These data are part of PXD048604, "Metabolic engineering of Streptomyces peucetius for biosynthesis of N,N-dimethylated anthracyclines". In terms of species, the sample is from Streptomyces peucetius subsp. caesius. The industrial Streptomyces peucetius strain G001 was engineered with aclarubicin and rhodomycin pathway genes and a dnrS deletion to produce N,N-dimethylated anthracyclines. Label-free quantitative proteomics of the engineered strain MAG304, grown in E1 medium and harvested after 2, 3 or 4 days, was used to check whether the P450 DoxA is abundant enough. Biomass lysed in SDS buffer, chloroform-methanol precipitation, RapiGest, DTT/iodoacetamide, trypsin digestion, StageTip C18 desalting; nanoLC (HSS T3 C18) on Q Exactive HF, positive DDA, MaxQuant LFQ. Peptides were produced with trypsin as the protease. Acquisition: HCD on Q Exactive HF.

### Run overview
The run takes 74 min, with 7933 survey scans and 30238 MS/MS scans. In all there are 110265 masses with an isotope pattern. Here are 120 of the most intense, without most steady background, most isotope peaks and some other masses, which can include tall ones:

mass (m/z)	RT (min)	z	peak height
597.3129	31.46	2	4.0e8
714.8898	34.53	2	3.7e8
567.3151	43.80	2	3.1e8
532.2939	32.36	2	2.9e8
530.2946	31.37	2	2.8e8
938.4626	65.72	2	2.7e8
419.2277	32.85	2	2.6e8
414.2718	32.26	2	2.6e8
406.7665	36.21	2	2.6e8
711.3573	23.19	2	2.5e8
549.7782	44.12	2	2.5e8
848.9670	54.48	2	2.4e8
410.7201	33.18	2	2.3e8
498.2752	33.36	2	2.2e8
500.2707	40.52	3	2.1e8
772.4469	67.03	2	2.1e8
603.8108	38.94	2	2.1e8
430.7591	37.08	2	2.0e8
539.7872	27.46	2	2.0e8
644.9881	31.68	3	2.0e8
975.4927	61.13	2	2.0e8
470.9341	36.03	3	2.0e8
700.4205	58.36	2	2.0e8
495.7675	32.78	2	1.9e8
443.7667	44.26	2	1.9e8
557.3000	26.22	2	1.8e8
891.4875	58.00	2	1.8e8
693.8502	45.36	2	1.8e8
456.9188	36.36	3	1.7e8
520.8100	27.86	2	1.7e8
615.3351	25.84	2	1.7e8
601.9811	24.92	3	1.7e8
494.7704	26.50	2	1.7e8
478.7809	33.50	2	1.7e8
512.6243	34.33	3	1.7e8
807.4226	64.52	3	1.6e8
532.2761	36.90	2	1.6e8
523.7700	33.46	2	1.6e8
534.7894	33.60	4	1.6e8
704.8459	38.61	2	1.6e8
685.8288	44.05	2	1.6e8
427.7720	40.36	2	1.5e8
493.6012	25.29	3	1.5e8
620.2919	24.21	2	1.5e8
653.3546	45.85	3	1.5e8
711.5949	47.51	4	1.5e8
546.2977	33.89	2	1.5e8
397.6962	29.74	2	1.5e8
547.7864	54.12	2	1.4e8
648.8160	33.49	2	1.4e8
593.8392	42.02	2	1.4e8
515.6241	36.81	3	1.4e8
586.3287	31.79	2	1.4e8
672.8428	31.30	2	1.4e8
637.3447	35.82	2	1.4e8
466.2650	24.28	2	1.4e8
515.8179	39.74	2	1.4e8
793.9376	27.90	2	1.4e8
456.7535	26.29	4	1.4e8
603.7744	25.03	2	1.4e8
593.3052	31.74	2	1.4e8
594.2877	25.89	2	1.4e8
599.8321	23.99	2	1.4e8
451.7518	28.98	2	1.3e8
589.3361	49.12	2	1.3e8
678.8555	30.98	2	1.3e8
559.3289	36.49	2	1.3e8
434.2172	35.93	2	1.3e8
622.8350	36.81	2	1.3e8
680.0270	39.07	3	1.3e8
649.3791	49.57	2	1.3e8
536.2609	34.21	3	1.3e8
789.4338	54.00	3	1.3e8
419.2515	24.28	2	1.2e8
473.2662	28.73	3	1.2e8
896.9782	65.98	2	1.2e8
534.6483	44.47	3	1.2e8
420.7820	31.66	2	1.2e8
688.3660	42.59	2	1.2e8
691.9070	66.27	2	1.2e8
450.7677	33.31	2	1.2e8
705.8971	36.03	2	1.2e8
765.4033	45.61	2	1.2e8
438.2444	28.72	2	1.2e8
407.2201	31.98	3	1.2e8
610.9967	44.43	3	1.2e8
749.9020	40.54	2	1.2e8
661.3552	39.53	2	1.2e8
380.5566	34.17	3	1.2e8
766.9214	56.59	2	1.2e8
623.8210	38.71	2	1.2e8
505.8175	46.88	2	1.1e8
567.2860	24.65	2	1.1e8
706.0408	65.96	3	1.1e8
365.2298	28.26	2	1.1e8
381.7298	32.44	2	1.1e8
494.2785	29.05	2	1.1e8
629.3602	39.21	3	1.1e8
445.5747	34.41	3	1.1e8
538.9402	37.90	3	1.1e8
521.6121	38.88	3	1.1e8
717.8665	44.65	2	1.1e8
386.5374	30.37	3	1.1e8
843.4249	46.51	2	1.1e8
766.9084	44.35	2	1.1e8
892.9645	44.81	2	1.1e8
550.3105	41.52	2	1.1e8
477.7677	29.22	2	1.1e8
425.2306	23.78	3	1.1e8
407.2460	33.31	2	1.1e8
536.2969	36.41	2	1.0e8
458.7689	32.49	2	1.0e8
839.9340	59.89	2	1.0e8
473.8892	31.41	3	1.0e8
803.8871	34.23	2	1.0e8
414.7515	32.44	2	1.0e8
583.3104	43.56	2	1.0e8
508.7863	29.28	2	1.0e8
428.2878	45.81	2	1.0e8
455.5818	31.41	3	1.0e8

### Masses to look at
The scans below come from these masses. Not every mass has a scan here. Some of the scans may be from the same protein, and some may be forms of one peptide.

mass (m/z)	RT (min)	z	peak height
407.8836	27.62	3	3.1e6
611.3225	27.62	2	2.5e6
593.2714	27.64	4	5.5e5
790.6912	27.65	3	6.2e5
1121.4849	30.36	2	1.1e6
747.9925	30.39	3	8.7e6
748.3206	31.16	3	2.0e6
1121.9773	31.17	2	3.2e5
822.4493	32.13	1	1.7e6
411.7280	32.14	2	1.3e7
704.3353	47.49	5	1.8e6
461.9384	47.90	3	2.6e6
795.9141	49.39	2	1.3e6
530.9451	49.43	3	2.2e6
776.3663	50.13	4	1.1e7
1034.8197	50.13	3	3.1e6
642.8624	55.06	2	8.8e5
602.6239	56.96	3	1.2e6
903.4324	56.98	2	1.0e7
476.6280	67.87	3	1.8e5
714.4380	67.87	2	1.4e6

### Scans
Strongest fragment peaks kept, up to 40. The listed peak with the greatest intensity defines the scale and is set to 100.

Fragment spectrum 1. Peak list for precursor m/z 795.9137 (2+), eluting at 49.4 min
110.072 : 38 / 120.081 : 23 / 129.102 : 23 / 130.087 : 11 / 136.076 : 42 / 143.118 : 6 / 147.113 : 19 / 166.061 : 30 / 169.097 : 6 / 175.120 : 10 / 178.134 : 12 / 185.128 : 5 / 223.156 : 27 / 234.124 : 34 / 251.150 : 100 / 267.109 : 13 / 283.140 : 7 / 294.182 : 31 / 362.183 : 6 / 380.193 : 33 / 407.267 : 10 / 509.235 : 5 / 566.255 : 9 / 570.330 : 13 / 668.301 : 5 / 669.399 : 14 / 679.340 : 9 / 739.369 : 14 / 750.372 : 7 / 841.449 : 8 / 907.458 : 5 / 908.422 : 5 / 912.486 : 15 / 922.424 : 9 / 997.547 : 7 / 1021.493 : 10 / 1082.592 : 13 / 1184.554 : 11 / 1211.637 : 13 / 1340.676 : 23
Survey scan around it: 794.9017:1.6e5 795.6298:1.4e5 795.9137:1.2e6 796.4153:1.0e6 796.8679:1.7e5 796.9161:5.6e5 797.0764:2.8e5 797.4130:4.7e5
Possible sequences:
- LHEEGIAGDVYLFK (0.99)
Fragment matches: 251.15 [b2]; 136.08 [imm(Y)]; 110.07 [imm(H)]; 380.19 [b3]; 294.18 [y2]; 223.16 [a2]; 129.10 [y1-H2O]; 1340.68 [y12]; 120.08 [imm(F)]; 147.11 [y1]; 912.49 [y8]; 669.40 [y5]; 739.37 [y13^2]; 267.11 [int(HE)]; 570.33 [y4]; 1211.64 [y11]; 1082.59 [y10]; 1184.55 [b11]; 130.09 [y1-NH3]; 1021.49 [b10]; 407.27 [y3]; 922.42 [b9]; 566.26 [b5]; 679.34 [b6]; 841.45 [y7]; 750.37 [b7]; 362.18 [b3-H2O]; 509.24 [b4]; 185.13 [int(IA)]

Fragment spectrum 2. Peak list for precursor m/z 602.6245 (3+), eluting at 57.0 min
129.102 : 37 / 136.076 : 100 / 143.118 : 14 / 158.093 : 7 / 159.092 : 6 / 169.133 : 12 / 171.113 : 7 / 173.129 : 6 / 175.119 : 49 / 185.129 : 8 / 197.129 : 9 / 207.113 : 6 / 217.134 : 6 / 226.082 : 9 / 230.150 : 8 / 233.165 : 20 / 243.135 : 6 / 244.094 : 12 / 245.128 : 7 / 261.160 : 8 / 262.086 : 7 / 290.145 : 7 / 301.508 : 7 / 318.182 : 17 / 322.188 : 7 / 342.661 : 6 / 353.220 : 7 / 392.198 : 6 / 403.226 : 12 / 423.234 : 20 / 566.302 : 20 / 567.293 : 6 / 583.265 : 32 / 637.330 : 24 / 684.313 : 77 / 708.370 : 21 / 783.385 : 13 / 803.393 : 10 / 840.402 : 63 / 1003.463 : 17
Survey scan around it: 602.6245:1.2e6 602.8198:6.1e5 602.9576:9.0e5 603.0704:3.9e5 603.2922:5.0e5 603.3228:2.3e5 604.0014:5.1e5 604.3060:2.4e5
Possible sequences:
- IFGLENEYGVTC[Carbamidomethyl]TFR (0.99)
Fragment matches: 136.08 [imm(Y)]; 684.31 [y5]; 840.40 [y7]; 175.12 [y1]; 583.27 [y4]; 423.23 [y3]; 233.17 [a2]; 318.18 [b3]; 1003.46 [y8]; 143.12 [int(GL-CO)]; 783.39 [y6]; 244.09 [int(EN)]; 803.39 [b7]; 226.08 [int(EN-H2O)]; 261.16 [b2]; 262.09 [int(TC[Carbamidomethyl])]; 158.09 [y1-NH3]; 171.11 [int(GL)]; 322.19 [y2]; 243.14 [int(LE)]; 392.20 [y6^2]; 342.66 [y5^2]

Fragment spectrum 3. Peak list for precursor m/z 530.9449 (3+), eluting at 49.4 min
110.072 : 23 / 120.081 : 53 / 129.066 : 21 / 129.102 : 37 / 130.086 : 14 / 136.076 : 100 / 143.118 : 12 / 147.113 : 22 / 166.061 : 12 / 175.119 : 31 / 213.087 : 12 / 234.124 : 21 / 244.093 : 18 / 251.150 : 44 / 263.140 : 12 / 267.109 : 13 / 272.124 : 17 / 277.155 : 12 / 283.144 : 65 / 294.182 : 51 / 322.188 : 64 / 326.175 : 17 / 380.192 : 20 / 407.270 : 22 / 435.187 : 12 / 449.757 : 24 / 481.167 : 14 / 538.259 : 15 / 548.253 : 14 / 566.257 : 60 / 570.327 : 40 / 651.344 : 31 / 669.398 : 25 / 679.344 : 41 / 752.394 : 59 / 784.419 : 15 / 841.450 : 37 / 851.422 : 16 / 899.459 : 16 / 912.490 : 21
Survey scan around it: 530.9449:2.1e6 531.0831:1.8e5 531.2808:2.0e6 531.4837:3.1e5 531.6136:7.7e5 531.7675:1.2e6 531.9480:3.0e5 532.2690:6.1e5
The same neutral mass as scan 1, in a different charge state and at about the same time. Shared peaks include scan 1's b6, y1, y2, y3, y4, y5, y7 and y8.
Possible sequences:
- LHEEGIAGDVYLFK (0.99)
Fragment matches: 136.08 [imm(Y)]; 566.26 [b5]; 120.08 [imm(F)]; 294.18 [y2]; 251.15 [b2]; 679.34 [b6]; 570.33 [y4]; 129.10 [y1-H2O]; 841.45 [y7]; 651.34 [a6]; 669.40 [y5]; 110.07 [imm(H)]; 407.27 [y3]; 147.11 [y1]; 129.07 [int(AG)]; 912.49 [y8]; 380.19 [b3]; 244.09 [int(AGD)]; 272.12 [int(GDV)]; 538.26 [a5]; 784.42 [y6]; 130.09 [y1-NH3]; 548.25 [b5-H2O]; 267.11 [int(HE)]; 277.16 [y2-NH3]; 435.19 [int(GDVY)]; 263.14 [int(VY)]

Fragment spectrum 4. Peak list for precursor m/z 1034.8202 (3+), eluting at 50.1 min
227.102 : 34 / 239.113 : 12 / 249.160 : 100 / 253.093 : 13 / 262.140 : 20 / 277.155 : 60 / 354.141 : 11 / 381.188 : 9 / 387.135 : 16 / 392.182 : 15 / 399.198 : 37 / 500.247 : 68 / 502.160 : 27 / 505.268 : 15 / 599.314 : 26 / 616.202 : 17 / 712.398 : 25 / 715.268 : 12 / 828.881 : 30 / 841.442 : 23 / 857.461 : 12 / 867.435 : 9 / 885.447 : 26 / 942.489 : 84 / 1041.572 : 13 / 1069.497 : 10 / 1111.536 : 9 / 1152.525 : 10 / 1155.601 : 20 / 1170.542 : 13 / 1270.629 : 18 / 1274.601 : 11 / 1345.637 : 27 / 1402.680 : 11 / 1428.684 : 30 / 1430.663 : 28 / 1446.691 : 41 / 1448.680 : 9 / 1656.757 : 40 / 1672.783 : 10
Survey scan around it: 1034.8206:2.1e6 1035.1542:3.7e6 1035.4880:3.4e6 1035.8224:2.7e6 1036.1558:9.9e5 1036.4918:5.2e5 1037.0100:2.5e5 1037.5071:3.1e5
Possible sequences:
- LYLDVGSHPEYATPEC[Carbamidomethyl]DNVTELVTHDK (0.99)
Fragment matches: 249.16 [a2]; 942.49 [y8]; 500.25 [y4]; 277.16 [b2]; 1446.69 [b13]; 1656.76 [y14]; 399.20 [y3]; 227.10 [int(PE)]; 1428.68 [b13-H2O]; 828.88 [y14^2]; 1430.66 [y12]; 1345.64 [b12]; 502.16 [int(PEC[Carbamidomethyl]D)]; 885.45 [b8]; 599.31 [y5]; 712.40 [y6]; 841.44 [y7]; 1155.60 [y10]; 262.14 [y2]; 1270.63 [y11]; 616.20 [int(PEC[Carbamidomethyl]DN)]; 387.14 [int(PEC[Carbamidomethyl])]; 505.27 [b4]; 392.18 [int(YLD)]; 253.09 [int(HD)]; 239.11 [int(TH)]; 715.27 [int(PEC[Carbamidomethyl]DNV)]; 1274.60 [b11]; 354.14 [int(THD)]; 1672.78 [b15]; 867.44 [b8-H2O]; 381.19 [y3-H2O]; 1111.54 [b10]

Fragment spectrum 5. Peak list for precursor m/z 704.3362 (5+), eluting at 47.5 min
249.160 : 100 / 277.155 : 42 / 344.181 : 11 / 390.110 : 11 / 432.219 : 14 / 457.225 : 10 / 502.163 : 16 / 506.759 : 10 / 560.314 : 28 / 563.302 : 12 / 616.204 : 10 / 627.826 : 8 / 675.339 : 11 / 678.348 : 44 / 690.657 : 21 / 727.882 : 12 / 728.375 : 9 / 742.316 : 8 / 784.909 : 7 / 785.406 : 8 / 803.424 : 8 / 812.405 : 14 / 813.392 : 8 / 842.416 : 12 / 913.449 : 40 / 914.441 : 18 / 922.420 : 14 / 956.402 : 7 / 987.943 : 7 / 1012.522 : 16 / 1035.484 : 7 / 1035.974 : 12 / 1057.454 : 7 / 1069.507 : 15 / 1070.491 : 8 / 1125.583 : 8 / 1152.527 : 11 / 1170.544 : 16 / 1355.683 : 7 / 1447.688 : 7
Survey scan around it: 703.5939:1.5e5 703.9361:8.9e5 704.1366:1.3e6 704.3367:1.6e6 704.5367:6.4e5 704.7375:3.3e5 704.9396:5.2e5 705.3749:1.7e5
Possible sequences:
- LYLDVGSHPEYATPEC[Carbamidomethyl]DNVTELVTHDKAGER as its M+2 isotope (0.99)
Fragment matches: 249.16 [a2]; 678.35 [y12^2]; 277.16 [b2]; 913.45 [y8]; 560.31 [y5]; 690.66 [y18^3]; 502.16 [int(PEC[Carbamidomethyl]D)]; 1012.52 [y9]; 812.41 [y7]; 922.42 [y16^2]; 432.22 [y4]; 563.30 [y10^2]; 727.88 [y13^2]; 842.42 [y15^2]; 675.34 [y6]; 390.11 [int(C[Carbamidomethyl]DN)]; 344.18 [int(TEL)]; 457.23 [y8^2]; 506.76 [y9^2]; 616.20 [int(PEC[Carbamidomethyl]DN)]; 627.83 [y11^2]; 1125.58 [y10]; 785.41 [y14^2 isotope]; 1355.68 [y12]; 1035.48 [y18^2]; 784.91 [y14^2]

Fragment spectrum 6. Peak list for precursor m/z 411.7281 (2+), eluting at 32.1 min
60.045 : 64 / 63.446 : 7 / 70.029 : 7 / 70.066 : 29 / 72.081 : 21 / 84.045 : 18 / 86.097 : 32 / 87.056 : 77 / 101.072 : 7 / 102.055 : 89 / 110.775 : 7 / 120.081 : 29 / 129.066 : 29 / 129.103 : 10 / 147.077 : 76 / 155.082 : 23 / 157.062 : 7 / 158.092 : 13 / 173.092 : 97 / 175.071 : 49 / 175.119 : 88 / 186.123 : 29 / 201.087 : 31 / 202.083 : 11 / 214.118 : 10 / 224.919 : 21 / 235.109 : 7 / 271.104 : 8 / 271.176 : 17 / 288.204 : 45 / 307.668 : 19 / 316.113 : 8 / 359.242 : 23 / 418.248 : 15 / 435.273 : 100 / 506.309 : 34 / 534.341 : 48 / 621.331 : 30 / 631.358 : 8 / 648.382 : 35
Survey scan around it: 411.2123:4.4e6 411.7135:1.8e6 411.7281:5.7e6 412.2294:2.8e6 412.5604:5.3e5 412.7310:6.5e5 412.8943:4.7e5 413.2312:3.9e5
Possible sequences:
- SSNVFLR (0.99)
Fragment matches: 435.27 [y3]; 175.12 [y1]; 87.06 [imm(N)]; 147.08 [a2]; 60.05 [a1]; 175.07 [b2]; 534.34 [y4]; 288.20 [y2]; 648.38 [y5]; 86.10 [imm(L/I)]; 120.08 [imm(F)]; 186.12 [int(NV-CO)]; 72.08 [imm(V)]; 271.18 [y2-NH3]; 418.25 [y3-NH3]; 158.09 [y1-NH3]; 202.08 [int(SN)]; 214.12 [int(NV)]; 631.36 [y5-NH3]; 271.10 [b3-H2O]; 157.06 [b2-H2O]

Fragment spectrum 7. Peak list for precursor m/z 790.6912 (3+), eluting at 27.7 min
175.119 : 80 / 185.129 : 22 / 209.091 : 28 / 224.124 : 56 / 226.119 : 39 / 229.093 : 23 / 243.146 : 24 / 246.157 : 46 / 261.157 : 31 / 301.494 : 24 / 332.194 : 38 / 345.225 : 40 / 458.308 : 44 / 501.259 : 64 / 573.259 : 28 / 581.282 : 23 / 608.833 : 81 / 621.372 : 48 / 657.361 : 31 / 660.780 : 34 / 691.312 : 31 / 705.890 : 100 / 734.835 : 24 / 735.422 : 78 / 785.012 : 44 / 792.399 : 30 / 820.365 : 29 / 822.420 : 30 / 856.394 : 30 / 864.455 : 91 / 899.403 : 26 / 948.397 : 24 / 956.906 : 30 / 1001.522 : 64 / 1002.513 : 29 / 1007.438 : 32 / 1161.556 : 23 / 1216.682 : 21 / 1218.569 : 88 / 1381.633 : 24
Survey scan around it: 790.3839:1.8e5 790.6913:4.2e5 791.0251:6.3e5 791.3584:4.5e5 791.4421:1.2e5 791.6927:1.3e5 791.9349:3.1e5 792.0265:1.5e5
Possible sequences:
- KNNTDSAGNSYGC[Carbamidomethyl]HENYLVAR (0.99)
Fragment matches: 864.46 [y7]; 1218.57 [y10]; 175.12 [y1]; 735.42 [y6]; 1001.52 [y8]; 501.26 [y8^2]; 621.37 [y5]; 246.16 [y2]; 785.01 [precursor-NH3^3]; 458.31 [y4]; 345.23 [y3]; 226.12 [b2-NH3]; 1007.44 [y18^2]; 691.31 [y11^2]; 956.91 [y17^2]; 820.37 [y14^2]; 573.26 [b5]; 899.40 [y16^2]; 1381.63 [y11]; 734.84 [y12^2]; 243.15 [b2]; 948.40 [y17-NH3^2]; 229.09 [int(NN)]; 1161.56 [y9]; 581.28 [y9^2]

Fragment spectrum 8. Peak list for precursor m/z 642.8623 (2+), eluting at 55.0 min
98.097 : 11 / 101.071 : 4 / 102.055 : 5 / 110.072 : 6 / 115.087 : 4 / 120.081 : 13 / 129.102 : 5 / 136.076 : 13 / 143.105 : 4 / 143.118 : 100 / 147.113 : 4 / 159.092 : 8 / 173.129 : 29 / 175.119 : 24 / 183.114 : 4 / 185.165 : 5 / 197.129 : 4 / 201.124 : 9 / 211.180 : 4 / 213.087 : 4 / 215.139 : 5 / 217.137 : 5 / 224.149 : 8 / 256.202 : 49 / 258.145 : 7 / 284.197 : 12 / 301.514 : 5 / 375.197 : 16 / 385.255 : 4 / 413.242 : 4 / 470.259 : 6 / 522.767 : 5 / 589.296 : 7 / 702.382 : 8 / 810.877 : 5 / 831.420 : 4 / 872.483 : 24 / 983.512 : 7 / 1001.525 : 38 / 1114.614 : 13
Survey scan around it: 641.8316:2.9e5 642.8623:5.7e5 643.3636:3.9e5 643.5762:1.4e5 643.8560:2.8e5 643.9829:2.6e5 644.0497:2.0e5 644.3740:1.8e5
Possible sequences:
- [Carbamidomethyl]-ILEGLLVDAER (0.80)
Fragment matches: 143.12 [a1]; 256.20 [a2]; 1001.53 [y9]; 175.12 [y1]; 872.48 [y8]; 375.20 [y3]; 1114.61 [y10]; 284.20 [b2]; 702.38 [y6]; 589.30 [y5]; 983.51 [y9-H2O]; 470.26 [b4]; 102.06 [imm(E)]; 413.24 [b3]

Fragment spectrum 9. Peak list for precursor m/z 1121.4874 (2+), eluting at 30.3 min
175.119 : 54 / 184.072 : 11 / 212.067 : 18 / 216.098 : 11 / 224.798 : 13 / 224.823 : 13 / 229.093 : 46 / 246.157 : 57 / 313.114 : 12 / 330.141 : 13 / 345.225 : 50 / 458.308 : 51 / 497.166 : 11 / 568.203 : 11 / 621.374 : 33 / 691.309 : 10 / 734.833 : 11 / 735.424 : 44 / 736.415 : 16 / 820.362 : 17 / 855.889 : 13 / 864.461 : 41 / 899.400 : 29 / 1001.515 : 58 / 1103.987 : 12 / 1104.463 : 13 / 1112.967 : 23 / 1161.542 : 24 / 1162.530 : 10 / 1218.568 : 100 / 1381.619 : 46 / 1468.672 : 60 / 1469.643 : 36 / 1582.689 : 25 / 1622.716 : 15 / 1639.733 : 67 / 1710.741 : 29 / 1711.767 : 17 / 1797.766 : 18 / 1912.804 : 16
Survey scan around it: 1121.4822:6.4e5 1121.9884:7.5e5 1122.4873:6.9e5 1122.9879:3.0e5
Compared with scan 7, the neutral mass is about 128.09 Da lighter. Recurring here: scan 7's y8, y9, y10, y11, y11^2, y12^2, y14^2 and y16^2.
Possible sequences:
- NNTDSAGNSYGC[Carbamidomethyl]HENYLVAR (0.99)
Fragment matches: 1218.57 [y10]; 1639.73 [y14]; 1468.67 [y12]; 1001.52 [y8]; 246.16 [y2]; 175.12 [y1]; 458.31 [y4]; 345.23 [y3]; 229.09 [b2]; 1381.62 [y11]; 735.42 [y6]; 864.46 [y7]; 621.37 [y5]; 1710.74 [y15]; 899.40 [y16^2]; 1582.69 [y13]; 1161.54 [y9]; 1112.97 [precursor-NH3^2]; 1797.77 [y16]; 212.07 [b2-NH3]; 820.36 [y14^2]; 1912.80 [y17]; 1622.72 [y14-NH3]; 330.14 [b3]; 855.89 [y15^2]; 313.11 [b3-NH3]; 216.10 [int(NT)]; 734.83 [y12^2]; 691.31 [y11^2]

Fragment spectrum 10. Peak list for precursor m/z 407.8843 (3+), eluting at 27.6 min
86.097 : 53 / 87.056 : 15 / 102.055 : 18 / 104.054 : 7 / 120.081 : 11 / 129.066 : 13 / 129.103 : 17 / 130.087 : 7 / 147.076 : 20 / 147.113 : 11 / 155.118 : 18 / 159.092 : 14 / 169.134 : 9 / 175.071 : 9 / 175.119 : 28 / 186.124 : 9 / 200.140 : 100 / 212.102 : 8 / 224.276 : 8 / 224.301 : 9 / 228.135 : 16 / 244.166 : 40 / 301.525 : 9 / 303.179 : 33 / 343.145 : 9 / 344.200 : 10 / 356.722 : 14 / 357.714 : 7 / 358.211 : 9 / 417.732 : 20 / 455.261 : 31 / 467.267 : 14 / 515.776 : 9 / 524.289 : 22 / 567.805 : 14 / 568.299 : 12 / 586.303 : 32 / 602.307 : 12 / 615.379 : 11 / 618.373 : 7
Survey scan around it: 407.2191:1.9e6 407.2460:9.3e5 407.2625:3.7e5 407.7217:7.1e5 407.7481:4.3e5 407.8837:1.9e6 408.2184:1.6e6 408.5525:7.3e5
Possible sequences:
- SSNVFLRN[Deamidated]GAR (0.98)
Fragment matches: 86.10 [imm(L/I)]; 303.18 [y3]; 175.12 [y1]; 524.29 [y9^2]; 417.73 [y7^2]; 147.08 [a2]; 87.06 [imm(N)]; 467.27 [y8^2]; 567.81 [y10^2]; 120.08 [imm(F)]; 344.20 [y6^2]; 175.07 [b2]; 515.78 [y9-NH3^2]

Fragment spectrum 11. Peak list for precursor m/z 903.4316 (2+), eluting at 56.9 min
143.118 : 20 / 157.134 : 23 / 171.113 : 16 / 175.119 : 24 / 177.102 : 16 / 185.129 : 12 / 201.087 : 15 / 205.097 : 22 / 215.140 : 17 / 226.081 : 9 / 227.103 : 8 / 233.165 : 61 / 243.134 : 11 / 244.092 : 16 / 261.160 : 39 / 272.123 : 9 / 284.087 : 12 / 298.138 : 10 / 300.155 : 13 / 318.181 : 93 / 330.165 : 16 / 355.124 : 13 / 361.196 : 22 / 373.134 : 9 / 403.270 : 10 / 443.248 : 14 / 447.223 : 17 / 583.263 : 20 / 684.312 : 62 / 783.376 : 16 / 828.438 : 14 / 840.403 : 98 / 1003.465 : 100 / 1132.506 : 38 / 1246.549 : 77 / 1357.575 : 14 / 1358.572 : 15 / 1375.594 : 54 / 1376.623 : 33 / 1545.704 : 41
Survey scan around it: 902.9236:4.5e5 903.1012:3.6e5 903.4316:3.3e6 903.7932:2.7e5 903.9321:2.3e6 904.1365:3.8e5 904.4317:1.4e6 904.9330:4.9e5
The same neutral mass as scan 2, at another charge and at about the same time. The peaks in common include that scan's b2, b3, y1, y4, y5, y6, y7 and y8.
Possible sequences:
- IFGLENEYGVTC[Carbamidomethyl]TFR (0.99)
Fragment matches: 1003.47 [y8]; 840.40 [y7]; 318.18 [b3]; 1246.55 [y10]; 684.31 [y5]; 233.17 [a2]; 1375.59 [y11]; 1545.70 [y13]; 261.16 [b2]; 1132.51 [y9]; 175.12 [y1]; 205.10 [int(FG)]; 143.12 [int(GL-CO)]; 583.26 [y4]; 215.14 [int(LE-CO)]; 447.22 [int(FGLE)]; 177.10 [int(FG-CO)]; 244.09 [int(EN)]; 783.38 [y6]; 171.11 [int(GL)]; 1358.57 [y11-NH3]; 1357.58 [y11-H2O]; 355.12 [int(ENE-H2O)]; 300.16 [int(GLE)]; 243.13 [int(LE)]; 226.08 [int(EN-H2O)]; 373.13 [int(ENE)]

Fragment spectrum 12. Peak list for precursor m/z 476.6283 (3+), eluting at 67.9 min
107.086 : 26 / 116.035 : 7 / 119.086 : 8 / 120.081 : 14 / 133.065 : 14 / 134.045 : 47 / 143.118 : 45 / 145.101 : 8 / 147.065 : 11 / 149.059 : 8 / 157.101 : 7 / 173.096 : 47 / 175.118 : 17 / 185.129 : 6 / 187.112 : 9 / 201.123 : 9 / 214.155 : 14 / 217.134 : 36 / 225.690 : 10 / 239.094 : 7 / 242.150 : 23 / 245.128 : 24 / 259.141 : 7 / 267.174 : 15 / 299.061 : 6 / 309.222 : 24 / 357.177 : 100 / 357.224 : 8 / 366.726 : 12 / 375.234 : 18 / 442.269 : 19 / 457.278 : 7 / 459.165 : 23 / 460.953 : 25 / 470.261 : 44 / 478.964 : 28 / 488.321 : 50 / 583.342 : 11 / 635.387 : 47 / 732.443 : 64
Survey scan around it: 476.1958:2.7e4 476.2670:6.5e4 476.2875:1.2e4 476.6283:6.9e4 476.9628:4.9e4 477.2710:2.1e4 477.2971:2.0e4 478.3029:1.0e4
Possible sequences:
- [Carbamidomethyl]-LADILIPFLVTR (0.70)
Fragment matches: 357.18 [b3]; 732.44 [y6]; 488.32 [y4]; 635.39 [y5]; 143.12 [a1]; 470.26 [b4]; 217.13 [int(PF-CO)]; 245.13 [int(PF)]; 242.15 [b2]; 442.27 [a4]; 375.23 [y3]; 175.12 [y1]; 214.16 [a2]; 120.08 [imm(F)]; 366.73 [y6^2]; 583.34 [b5]; 201.12 [int(VT)]; 357.22 [y3-H2O]; 259.14 [y2-NH3]; 457.28 [int(PFLV)]

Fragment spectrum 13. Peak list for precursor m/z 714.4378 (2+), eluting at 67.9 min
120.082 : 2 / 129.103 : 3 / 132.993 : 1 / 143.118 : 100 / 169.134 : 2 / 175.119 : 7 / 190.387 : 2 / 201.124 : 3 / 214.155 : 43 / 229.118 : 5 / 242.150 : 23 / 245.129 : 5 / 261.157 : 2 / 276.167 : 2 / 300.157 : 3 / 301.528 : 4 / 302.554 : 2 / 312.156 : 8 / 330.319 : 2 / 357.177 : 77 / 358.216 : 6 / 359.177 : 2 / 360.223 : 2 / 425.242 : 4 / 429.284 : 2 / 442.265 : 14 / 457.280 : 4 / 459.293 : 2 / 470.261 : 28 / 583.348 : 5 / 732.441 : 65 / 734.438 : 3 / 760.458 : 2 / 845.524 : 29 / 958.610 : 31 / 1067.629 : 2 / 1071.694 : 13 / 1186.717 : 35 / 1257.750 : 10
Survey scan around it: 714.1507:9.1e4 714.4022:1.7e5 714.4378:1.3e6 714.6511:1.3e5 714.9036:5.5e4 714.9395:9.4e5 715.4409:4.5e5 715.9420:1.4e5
Possible sequences:
- [Carbamidomethyl]-LADILIPFLVTR (0.85)
Fragment matches: 143.12 [a1]; 357.18 [b3]; 732.44 [y6]; 214.16 [a2]; 1186.72 [y10]; 958.61 [y8]; 845.52 [y7]; 470.26 [b4]; 242.15 [b2]; 442.27 [a4]; 1071.69 [y9]; 1257.75 [y11]; 175.12 [y1]; 583.35 [b5]; 245.13 [int(PF)]; 229.12 [int(DI)]; 457.28 [int(PFLV)]; 201.12 [int(VT)]; 300.16 [int(ADI)]; 120.08 [imm(F)]; 276.17 [y2]

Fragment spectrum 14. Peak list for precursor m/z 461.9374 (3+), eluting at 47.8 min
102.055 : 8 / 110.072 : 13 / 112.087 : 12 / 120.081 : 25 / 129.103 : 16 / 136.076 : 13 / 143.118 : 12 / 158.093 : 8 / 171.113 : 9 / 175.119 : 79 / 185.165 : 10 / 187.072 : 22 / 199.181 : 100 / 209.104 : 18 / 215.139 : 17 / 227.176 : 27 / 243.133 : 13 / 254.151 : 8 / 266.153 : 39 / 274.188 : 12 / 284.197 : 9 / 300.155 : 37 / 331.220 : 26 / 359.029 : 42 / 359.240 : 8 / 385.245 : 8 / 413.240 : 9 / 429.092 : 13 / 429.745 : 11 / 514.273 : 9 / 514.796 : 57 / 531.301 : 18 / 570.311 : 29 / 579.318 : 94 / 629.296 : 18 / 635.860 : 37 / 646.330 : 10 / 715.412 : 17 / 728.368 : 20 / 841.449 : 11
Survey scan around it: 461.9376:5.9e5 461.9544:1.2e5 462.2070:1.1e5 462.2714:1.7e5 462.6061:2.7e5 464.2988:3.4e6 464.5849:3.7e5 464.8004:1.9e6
Possible sequences:
- ILEGLLVDAERR (0.99)
Fragment matches: 199.18 [a2]; 579.32 [y10^2]; 175.12 [y1]; 514.80 [y9^2]; 266.15 [y4^2]; 635.86 [y11^2]; 300.16 [int(LEG)]; 570.31 [y10-H2O^2]; 227.18 [b2]; 331.22 [y2]; 187.07 [int(EG)]; 728.37 [y6-NH3]; 629.30 [y5-NH3]; 531.30 [y4]; 215.14 [int(LE-CO)]; 243.13 [int(LE)]; 112.09 [imm(R-NH3)]; 143.12 [int(GL-CO)]; 429.75 [y7^2]; 841.45 [y7-NH3]; 646.33 [y5]; 514.27 [y4-NH3]; 171.11 [int(GL)]; 413.24 [b4]; 284.20 [int(GLL)]; 158.09 [y1-NH3]; 102.06 [imm(E)]; 385.25 [a4]

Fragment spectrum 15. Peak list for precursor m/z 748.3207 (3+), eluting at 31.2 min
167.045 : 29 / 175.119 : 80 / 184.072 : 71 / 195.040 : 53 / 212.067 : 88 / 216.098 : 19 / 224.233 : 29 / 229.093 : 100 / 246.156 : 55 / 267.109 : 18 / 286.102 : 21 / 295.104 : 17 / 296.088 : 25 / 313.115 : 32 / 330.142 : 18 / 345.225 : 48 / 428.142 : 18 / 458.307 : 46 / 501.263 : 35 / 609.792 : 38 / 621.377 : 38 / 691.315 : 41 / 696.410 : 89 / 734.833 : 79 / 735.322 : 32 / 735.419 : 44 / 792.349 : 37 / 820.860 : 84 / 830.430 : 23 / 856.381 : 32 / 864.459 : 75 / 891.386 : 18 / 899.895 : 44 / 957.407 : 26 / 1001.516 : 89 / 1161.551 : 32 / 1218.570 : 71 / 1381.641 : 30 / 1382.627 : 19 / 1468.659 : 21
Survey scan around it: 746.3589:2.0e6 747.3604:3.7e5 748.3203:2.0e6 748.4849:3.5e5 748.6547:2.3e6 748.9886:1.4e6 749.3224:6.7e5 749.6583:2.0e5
Relative to scan 9, the neutral mass is about 0.98 Da heavier. Recurring here: that scan's y7, y8, y9, y10, y11, y11^2, y12 and y12^2. Moved by the same mass, divided by the ion's charge: scan 9's y14^2 to 820.86, y15^2 to 856.38, y16^2 to 899.90.
Possible sequences:
- NNTDSAGN[Deamidated]SYGC[Carbamidomethyl]HENYLVAR (0.98)
Fragment matches: 229.09 [b2]; 1001.52 [y8]; 212.07 [b2-NH3]; 820.86 [y14^2]; 175.12 [y1]; 734.83 [y12^2]; 864.46 [y7]; 1218.57 [y10]; 246.16 [y2]; 345.23 [y3]; 458.31 [y4]; 899.90 [y16^2]; 735.42 [y6]; 691.32 [y11^2]; 609.79 [y10^2]; 621.38 [y5]; 792.35 [y13^2]; 501.26 [y8^2]; 313.12 [b3-NH3]; 856.38 [y15^2]; 1161.55 [y9]; 1381.64 [y11]; 957.41 [y17^2]; 1468.66 [y12]; 216.10 [int(NT)]; 330.14 [b3]; 428.14 [b4-NH3]; 267.11 [int(HE)]; 891.39 [y16-NH3^2]

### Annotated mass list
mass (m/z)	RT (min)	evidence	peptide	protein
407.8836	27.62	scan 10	SSNVFLRN[Deamidated]GAR	pafA
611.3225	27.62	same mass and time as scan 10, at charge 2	SSNVFLRN[Deamidated]GAR	pafA
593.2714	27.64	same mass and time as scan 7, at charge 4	KNNTDSAGNSYGC[Carbamidomethyl]HENYLVAR	pafA
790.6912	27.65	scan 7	KNNTDSAGNSYGC[Carbamidomethyl]HENYLVAR	pafA
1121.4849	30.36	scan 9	NNTDSAGNSYGC[Carbamidomethyl]HENYLVAR	pafA
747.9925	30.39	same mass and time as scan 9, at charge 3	NNTDSAGNSYGC[Carbamidomethyl]HENYLVAR	pafA
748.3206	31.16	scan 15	NNTDSAGN[Deamidated]SYGC[Carbamidomethyl]HENYLVAR	pafA
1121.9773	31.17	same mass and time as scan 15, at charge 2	NNTDSAGN[Deamidated]SYGC[Carbamidomethyl]HENYLVAR	pafA
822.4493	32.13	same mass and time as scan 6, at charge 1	SSNVFLR	pafA
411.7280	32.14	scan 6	SSNVFLR	pafA
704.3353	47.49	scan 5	LYLDVGSHPEYATPEC[Carbamidomethyl]DNVTELVTHDKAGER as its M+2 isotope	pafA
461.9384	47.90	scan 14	ILEGLLVDAERR	pafA
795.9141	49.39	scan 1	LHEEGIAGDVYLFK	pafA
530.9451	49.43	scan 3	LHEEGIAGDVYLFK	pafA
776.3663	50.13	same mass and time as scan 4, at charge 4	LYLDVGSHPEYATPEC[Carbamidomethyl]DNVTELVTHDK	pafA
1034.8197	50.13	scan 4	LYLDVGSHPEYATPEC[Carbamidomethyl]DNVTELVTHDK	pafA
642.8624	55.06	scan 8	[Carbamidomethyl]-ILEGLLVDAER (uncertain)	pafA, if the peptide is right
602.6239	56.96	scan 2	IFGLENEYGVTC[Carbamidomethyl]TFR	pafA
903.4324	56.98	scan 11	IFGLENEYGVTC[Carbamidomethyl]TFR	pafA
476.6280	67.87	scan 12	[Carbamidomethyl]-LADILIPFLVTR (uncertain)	pafA, if the peptide is right
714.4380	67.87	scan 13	[Carbamidomethyl]-LADILIPFLVTR	pafA

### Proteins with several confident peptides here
- Scans 1, 2, 3, 4, 5, 6, 7, 9, 10, 11, 13, 14 and 15: 10 peptides of Pup--protein ligase (pafA, A0ABY6I4L8). These scans cover residues 5-19, 43-130 and 137-148 of its 453 residues. Scans 8 and 12 may belong here too.